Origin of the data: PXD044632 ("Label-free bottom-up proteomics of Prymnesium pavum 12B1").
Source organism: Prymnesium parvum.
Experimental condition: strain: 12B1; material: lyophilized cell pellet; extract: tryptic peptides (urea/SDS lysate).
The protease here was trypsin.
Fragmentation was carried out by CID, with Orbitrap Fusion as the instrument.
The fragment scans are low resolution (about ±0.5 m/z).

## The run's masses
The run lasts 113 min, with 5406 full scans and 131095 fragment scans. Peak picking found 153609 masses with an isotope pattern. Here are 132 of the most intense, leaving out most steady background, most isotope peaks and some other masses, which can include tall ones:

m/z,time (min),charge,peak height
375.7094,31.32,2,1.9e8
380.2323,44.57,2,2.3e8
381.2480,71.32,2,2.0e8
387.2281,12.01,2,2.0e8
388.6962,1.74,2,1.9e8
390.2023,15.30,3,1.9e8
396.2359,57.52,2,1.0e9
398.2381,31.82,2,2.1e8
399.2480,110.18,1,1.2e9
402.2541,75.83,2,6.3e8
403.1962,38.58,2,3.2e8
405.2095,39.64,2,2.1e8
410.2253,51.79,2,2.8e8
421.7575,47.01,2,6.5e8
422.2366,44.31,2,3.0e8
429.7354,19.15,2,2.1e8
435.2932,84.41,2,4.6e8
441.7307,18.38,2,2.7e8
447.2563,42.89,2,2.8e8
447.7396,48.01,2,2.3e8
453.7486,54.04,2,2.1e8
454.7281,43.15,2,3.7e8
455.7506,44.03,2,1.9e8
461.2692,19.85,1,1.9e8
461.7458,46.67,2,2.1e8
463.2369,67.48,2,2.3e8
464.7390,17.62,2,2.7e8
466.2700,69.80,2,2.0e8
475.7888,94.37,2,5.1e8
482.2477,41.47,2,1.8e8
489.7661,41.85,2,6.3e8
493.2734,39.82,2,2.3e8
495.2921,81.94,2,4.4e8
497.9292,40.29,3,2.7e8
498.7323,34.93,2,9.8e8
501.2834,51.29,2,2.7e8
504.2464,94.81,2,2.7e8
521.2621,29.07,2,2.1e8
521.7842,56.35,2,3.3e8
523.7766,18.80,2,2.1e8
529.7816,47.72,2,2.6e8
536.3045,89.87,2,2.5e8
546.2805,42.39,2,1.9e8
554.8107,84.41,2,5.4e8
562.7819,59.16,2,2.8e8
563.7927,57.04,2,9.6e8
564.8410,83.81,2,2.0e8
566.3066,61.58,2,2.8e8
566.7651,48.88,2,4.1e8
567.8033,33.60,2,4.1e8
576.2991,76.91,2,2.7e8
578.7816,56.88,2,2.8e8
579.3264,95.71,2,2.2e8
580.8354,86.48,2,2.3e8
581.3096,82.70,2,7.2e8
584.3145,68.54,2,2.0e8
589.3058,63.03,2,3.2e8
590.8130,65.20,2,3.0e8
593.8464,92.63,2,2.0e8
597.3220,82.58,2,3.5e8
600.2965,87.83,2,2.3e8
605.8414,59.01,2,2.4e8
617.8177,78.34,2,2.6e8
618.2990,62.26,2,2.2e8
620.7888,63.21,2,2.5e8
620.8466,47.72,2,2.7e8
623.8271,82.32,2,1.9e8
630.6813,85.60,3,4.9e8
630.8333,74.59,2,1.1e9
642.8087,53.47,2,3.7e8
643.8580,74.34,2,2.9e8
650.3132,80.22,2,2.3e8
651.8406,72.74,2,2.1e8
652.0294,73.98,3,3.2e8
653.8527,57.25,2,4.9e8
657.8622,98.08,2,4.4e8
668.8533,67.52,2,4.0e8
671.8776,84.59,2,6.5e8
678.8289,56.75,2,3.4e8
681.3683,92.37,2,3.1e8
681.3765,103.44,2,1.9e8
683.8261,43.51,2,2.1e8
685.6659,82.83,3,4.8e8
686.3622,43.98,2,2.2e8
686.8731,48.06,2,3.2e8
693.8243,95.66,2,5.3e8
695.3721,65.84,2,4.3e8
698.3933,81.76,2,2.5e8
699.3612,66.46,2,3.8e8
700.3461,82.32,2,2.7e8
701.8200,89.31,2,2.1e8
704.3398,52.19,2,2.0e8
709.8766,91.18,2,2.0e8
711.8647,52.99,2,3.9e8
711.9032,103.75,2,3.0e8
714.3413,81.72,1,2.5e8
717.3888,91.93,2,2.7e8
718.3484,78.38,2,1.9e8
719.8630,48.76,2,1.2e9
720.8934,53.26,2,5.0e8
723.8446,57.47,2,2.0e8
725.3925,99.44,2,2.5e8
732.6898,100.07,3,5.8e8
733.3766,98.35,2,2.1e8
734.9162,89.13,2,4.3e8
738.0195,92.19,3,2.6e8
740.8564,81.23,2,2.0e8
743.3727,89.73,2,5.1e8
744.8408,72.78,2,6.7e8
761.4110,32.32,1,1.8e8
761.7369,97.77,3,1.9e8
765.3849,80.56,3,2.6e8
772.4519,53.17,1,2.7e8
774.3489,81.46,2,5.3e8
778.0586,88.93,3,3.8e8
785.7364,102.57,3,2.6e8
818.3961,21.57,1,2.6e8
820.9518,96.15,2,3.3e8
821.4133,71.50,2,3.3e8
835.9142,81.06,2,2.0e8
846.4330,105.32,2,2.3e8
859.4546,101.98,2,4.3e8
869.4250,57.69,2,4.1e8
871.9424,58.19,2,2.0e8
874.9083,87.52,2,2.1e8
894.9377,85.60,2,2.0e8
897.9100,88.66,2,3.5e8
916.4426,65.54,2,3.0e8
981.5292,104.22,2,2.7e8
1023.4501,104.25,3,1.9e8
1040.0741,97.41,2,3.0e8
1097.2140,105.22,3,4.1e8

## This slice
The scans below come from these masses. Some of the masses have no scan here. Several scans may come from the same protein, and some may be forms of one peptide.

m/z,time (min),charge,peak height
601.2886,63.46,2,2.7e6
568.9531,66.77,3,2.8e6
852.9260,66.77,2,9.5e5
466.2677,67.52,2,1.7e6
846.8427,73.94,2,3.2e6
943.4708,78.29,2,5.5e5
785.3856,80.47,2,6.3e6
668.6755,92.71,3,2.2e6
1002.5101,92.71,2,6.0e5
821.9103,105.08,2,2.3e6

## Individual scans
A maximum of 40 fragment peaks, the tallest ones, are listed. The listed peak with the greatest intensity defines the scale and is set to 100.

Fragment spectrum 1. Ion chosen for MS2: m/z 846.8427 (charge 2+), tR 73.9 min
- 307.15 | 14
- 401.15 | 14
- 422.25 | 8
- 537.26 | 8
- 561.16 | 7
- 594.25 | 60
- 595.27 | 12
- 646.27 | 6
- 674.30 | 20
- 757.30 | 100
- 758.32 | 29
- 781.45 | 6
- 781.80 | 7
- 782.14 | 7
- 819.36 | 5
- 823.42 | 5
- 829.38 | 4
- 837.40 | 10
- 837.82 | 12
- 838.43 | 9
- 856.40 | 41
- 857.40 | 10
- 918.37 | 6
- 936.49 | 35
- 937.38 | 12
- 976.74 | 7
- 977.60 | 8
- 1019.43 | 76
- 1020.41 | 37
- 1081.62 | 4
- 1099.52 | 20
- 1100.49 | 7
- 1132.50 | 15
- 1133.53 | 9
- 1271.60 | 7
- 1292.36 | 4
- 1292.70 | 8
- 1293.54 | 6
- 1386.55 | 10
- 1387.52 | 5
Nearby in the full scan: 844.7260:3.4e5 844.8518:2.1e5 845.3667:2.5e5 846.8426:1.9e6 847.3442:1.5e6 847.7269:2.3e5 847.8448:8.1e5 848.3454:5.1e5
Candidates, best first:
  LGDDC(cam)IYVYGDDC(cam)K	99%
Fragment annotation:
307.15  y2
401.15  b4
422.25  y3
537.26  y4
561.16  b5
594.25  y5
595.27  y5 M+1
646.27  a6
674.30  b6
757.30  y6
758.32  y6 M+1
781.45  y13-H2O^2+
819.36  b7-H2O
837.40  b7
837.82  p-H2O^2+
856.40  y7
857.40  y7 M+1
918.37  b8-H2O
936.49  b8
937.38  b8 M+1
1019.43  y8
1020.41  y8 M+1
1081.62  b9-H2O
1099.52  b9
1100.49  b9 M+1
1132.50  y9
1133.53  y9 M+1
1271.60  b11
1292.70  y10
1293.54  y10 M+1
1386.55  b12
1387.52  b12 M+1

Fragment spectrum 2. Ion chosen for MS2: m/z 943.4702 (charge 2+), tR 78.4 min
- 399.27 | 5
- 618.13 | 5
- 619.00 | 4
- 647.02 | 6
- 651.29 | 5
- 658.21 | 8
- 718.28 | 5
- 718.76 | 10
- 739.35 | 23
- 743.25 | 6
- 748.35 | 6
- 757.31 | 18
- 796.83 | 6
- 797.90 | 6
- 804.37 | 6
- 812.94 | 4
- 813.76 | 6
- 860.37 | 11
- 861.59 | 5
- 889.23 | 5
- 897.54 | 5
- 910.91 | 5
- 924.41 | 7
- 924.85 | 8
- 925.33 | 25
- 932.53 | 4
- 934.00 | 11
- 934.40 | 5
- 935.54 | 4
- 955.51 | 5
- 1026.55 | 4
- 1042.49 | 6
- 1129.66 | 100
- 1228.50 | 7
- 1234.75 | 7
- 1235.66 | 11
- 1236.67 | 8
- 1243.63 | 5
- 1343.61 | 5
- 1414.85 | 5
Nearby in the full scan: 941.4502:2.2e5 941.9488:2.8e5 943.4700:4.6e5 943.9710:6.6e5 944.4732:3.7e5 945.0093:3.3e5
Candidates, best first:
  LDATAADVPTAGGGAMAQIR	90%
Fragment annotation:
399.27  y3-NH3
658.21  b7
739.35  b8-H2O
743.25  y16^2+
757.31  b8
860.37  y9
934.40  p-H2O^2+
955.51  b10
1026.55  b11
1129.66  y12
1228.50  y13
1343.61  y14

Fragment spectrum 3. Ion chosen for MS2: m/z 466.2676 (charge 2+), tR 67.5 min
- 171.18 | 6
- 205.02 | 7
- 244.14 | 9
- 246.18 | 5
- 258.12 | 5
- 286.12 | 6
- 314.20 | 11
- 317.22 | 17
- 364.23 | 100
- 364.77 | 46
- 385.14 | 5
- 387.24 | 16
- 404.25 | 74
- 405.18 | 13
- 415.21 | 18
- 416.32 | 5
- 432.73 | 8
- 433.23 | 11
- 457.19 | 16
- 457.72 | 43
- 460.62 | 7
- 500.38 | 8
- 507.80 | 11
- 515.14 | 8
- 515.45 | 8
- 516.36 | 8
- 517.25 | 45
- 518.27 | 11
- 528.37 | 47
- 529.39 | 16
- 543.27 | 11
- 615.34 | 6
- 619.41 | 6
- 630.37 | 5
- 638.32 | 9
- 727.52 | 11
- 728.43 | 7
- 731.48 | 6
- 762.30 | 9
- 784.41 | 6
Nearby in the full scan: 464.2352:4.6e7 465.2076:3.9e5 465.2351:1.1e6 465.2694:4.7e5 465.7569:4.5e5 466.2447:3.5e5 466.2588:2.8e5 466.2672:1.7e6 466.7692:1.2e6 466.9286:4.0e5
Candidates, best first:
  FGPLLSAAR	99%
Fragment annotation:
205.02  b2
246.18  y2
317.22  y3
364.23  y7^2+
387.24  y4-NH3 or a4
404.25  y4
405.18  y4 M+1
415.21  b4
416.32  b4 M+1
457.72  p-H2O^2+
517.25  y5
518.27  y5 M+1
528.37  b5
529.39  b5 M+1
615.34  b6
630.37  y6
727.52  y7
784.41  y8

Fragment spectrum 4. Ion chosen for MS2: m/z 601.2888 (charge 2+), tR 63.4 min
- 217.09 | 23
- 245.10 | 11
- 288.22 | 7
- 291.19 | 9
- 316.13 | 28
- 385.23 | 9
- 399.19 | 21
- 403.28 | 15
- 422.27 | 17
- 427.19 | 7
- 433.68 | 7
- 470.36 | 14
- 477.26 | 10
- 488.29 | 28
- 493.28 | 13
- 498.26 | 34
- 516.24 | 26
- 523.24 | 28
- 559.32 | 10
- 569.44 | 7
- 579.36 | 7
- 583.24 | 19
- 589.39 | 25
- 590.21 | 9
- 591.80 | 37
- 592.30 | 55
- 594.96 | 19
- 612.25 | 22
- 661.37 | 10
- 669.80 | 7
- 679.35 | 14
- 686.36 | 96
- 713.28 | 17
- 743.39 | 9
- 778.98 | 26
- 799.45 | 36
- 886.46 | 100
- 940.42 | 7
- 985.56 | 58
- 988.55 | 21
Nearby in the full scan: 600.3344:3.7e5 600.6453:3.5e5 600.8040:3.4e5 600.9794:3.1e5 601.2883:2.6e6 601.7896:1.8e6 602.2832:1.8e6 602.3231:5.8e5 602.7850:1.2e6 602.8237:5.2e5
Candidates, best first:
  TDVSLYTMGSK	99%
Fragment annotation:
217.09  b2
288.22  a3
291.19  y3
316.13  b3
385.23  b4-H2O
403.28  b4
422.27  y4
488.29  a5
493.28  y9^2+
498.26  b5-H2O
516.24  b5
523.24  y5
592.30  p-H2O^2+
661.37  b6-H2O
679.35  b6
686.36  y6
799.45  y7
886.46  y8
940.42  a9
985.56  y9

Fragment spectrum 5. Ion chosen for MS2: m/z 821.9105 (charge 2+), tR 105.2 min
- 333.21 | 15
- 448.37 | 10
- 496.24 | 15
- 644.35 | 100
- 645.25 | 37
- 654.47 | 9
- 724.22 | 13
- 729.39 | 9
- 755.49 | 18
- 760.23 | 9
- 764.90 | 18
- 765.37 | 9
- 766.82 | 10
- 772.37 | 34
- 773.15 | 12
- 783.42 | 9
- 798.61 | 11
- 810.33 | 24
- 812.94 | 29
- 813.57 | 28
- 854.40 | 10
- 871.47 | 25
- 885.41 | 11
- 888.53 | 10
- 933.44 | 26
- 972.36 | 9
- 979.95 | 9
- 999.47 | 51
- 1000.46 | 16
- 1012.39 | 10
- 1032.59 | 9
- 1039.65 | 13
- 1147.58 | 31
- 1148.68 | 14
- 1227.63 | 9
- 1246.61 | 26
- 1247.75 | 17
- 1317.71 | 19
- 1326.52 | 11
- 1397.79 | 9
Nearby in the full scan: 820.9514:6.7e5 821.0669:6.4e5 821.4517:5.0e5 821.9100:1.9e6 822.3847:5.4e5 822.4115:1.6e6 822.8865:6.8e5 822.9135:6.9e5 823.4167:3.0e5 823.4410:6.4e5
Candidates, best first:
  NPNAVDFLQPVDWK	99%
Fragment annotation:
333.21  y2
496.24  b5
644.35  y5
645.25  y5 M+1
764.90  y13^2+
772.37  y6
812.94  p-H2O^2+
854.40  b8-NH3
871.47  b8
885.41  y7
999.47  b9
1000.46  b9 M+1
1032.59  y8
1147.58  y9
1148.68  y9 M+1
1246.61  y10
1247.75  y10 M+1
1317.71  y11

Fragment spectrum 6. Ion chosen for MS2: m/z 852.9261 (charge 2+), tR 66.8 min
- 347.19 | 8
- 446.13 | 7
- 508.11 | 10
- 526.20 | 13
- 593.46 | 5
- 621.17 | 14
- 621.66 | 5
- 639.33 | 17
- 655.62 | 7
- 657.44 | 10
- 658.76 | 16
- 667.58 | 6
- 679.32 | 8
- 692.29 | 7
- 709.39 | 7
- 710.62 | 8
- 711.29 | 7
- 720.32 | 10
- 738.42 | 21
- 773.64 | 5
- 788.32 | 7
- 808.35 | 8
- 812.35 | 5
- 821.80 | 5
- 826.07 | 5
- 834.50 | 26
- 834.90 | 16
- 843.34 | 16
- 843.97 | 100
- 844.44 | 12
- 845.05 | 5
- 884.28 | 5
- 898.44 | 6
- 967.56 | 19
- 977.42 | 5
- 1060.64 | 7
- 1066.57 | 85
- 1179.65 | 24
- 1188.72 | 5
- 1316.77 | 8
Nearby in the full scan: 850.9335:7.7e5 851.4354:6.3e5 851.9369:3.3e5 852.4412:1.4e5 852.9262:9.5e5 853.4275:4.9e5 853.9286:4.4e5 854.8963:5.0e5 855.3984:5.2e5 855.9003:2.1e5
Candidates, best first:
  ESATHIVQEYTVATR	99%
Fragment annotation:
347.19  y3
508.11  b5-H2O
526.20  b5
639.33  b6
658.76  y11^2+
709.39  y12^2+
720.32  b7-H2O
738.42  b7
843.97  p-H2O^2+
967.56  y8
977.42  b9-H2O
1066.57  y9
1179.65  y10
1316.77  y11

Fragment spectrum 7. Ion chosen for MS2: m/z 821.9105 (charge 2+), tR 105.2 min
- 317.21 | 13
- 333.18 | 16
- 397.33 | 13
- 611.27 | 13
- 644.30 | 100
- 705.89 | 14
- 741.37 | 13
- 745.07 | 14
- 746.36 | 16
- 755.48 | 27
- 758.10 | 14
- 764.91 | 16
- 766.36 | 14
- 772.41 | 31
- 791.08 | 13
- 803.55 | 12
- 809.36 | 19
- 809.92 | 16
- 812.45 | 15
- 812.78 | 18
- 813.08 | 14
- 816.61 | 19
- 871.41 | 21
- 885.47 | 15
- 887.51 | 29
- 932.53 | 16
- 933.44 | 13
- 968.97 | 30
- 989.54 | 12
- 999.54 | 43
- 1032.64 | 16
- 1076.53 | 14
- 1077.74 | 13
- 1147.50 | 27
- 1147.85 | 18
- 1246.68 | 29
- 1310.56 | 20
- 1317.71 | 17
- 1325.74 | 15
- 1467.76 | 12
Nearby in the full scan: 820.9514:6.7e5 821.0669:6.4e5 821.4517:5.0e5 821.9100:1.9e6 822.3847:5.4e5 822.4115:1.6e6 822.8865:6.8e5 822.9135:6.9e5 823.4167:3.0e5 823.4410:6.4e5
Same precursor as scan 5 and at about the same time. Recurring here: scan 5's y5, y6, y7, y8, y9, y10, y11 and y13^2+.
Candidates, best first:
  NPNAVDFLQPVDWK	99%
Fragment annotation:
333.18  y2
397.33  b4
611.27  b6
644.30  y5
741.37  b7-NH3
764.91  y13^2+
772.41  y6
812.78  p-H2O^2+
871.41  b8
885.47  y7
999.54  b9
1032.64  y8
1147.50  y9
1246.68  y10
1310.56  b12
1317.71  y11

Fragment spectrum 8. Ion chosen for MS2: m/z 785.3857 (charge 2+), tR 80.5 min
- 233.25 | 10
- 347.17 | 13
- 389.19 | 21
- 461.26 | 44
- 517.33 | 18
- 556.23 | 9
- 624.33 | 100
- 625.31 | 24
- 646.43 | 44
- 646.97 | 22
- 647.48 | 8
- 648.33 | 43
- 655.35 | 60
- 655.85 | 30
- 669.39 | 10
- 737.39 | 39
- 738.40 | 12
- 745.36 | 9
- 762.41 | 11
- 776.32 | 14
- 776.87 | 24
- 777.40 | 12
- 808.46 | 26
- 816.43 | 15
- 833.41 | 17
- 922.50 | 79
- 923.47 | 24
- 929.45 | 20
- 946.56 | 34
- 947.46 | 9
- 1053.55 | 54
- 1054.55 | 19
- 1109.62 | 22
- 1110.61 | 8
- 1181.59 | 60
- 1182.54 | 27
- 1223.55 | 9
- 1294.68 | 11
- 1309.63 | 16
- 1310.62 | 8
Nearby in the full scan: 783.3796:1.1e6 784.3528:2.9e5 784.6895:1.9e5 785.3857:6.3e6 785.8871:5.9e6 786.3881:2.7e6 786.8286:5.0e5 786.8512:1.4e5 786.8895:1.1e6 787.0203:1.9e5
Candidates, best first:
  FIQQMNAIYNAEK	99%
Fragment annotation:
233.25  a2
347.17  y3
389.19  b3
461.26  y4
517.33  b4
624.33  y5
625.31  y5 M+1
646.43  y11-H2O^2+
648.33  b5
655.35  y11^2+
737.39  y6
738.40  y6 M+1
745.36  b6-NH3
762.41  b6
776.32  p-H2O^2+
808.46  y7
816.43  b7-NH3
833.41  b7
922.50  y8
923.47  y8 M+1
929.45  b8-NH3
946.56  b8
947.46  b8 M+1
1053.55  y9
1054.55  y9 M+1
1109.62  b9
1110.61  b9 M+1
1181.59  y10
1182.54  y10 M+1
1223.55  b10
1294.68  b11
1309.63  y11
1310.62  y11 M+1

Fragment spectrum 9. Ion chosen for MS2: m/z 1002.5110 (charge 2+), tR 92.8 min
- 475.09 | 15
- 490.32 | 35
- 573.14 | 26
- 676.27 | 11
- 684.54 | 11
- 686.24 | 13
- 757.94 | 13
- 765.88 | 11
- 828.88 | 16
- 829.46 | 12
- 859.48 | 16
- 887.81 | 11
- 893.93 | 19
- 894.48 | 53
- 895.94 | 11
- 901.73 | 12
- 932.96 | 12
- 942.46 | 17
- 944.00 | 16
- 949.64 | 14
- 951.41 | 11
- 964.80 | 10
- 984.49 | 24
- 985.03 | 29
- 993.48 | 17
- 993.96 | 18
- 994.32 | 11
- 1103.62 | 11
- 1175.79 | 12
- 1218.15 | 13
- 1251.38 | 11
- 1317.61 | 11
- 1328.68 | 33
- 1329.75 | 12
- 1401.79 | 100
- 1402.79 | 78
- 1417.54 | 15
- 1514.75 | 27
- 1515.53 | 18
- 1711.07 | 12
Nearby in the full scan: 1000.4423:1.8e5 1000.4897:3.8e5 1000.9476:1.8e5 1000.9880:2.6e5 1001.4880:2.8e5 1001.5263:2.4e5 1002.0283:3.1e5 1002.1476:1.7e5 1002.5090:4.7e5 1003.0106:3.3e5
Candidates, best first:
  AFQGAKPEEQLEWPVFK	90%
Fragment annotation:
490.32  y4
676.27  y5
757.94  b13^2+
765.88  y12^2+
829.46  b8
993.48  p-H2O^2+
1175.79  y9
1328.68  b12
1329.75  b12 M+1
1401.79  y11
1402.79  y11 M+1
1514.75  b13

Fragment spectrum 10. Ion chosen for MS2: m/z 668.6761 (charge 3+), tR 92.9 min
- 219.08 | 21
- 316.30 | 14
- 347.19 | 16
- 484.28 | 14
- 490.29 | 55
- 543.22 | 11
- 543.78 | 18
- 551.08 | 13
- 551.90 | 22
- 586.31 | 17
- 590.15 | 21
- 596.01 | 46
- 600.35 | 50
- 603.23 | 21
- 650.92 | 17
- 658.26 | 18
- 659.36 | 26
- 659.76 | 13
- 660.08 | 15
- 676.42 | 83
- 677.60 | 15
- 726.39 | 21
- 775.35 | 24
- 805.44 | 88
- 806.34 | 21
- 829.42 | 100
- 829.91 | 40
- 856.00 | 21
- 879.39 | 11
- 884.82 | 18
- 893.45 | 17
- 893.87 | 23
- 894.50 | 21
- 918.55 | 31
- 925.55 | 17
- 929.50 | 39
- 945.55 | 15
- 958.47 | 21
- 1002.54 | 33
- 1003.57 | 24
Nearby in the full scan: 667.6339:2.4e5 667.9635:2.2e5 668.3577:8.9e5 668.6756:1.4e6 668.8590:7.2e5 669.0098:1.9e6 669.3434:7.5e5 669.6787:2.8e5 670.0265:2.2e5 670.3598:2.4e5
Candidates, best first:
  AFQGAKPEEQLEWPVFK	99%
Fragment annotation:
219.08  b2
347.19  b3
490.29  y4
543.78  b10^2+
586.31  b6-NH3
596.01  y15^3+
600.35  b11^2+
603.23  b6
659.36  y5-NH3
676.42  y5
677.60  y5 M+1
805.44  y6
829.91  y14^2+
856.00  b15^2+
893.87  y15^2+
918.55  y7
929.50  b16^2+
958.47  b9

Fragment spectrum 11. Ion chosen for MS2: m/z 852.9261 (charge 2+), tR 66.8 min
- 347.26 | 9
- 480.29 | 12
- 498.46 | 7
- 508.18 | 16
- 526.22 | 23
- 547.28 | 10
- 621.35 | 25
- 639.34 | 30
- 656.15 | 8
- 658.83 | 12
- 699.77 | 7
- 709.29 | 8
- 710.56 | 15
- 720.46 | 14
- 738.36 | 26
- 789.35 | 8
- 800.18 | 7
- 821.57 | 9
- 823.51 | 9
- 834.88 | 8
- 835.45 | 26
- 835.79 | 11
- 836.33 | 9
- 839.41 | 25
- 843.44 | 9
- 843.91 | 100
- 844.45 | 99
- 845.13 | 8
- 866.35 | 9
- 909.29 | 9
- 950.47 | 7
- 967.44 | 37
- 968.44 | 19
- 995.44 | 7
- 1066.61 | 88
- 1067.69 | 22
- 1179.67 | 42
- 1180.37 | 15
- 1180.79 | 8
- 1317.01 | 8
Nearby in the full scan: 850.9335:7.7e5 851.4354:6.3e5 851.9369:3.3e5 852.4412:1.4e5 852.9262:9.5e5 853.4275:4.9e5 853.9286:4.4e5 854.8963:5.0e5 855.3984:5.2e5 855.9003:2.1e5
Same precursor as scan 6 and at about the same time. Shared peaks include that scan's b6, b7, y3, y8, y9, y10, y11^2+ and y12^2+.
Candidates, best first:
  ESATHIVQEYTVATR	99%
Fragment annotation:
347.26  y3
508.18  b5-H2O
526.22  b5
547.28  y5
621.35  b6-H2O
639.34  b6
658.83  y11^2+
709.29  y12^2+
720.46  b7-H2O
738.36  b7
839.41  y7
843.91  p-H2O^2+
866.35  b8
950.47  y8-NH3
967.44  y8
968.44  y8 M+1
995.44  b9
1066.61  y9
1067.69  y9 M+1
1179.67  y10

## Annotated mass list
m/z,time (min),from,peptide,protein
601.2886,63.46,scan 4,TDVSLYTMGSK,Eukaryotic translation initiation factor 3 subunit B (A0AB34IWB1)
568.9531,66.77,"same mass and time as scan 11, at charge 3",ESATHIVQEYTVATR,Uricase (A0AB34K0E8)
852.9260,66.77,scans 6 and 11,ESATHIVQEYTVATR,Uricase (A0AB34K0E8)
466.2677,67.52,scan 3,FGPLLSAAR,Bromo domain-containing protein (A0AB34J0A4)
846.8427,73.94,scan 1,LGDDC(cam)IYVYGDDC(cam)K,Eukaryotic translation initiation factor 3 subunit B (A0AB34IWB1)
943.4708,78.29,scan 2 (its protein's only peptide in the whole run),LDATAADVPTAGGGAMAQIR,Coiled-coil domain-containing protein 22 homolog (A0AB34ILF8) (rests on one peptide)
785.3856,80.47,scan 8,FIQQMNAIYNAEK,Eukaryotic translation initiation factor 3 subunit B (A0AB34IWB1)
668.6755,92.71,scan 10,AFQGAKPEEQLEWPVFK,Eukaryotic translation initiation factor 3 subunit B (A0AB34IWB1)
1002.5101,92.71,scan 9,AFQGAKPEEQLEWPVFK,Eukaryotic translation initiation factor 3 subunit B (A0AB34IWB1)
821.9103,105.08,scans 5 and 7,NPNAVDFLQPVDWK,Bromo domain-containing protein (A0AB34J0A4)

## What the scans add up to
- Scans 1, 4, 8, 9 and 10: 4 peptides of Eukaryotic translation initiation factor 3 subunit B (AB1Y20_008112, A0AB34IWB1). These scans cover residues 262-278, 289-302, 443-453 and 618-630 of its 677 residues.
- Scans 3, 5 and 7: 2 peptides of Bromo domain-containing protein (AB1Y20_006605, A0AB34J0A4). These scans cover residues 34-47 and 237-245 of its 330 residues.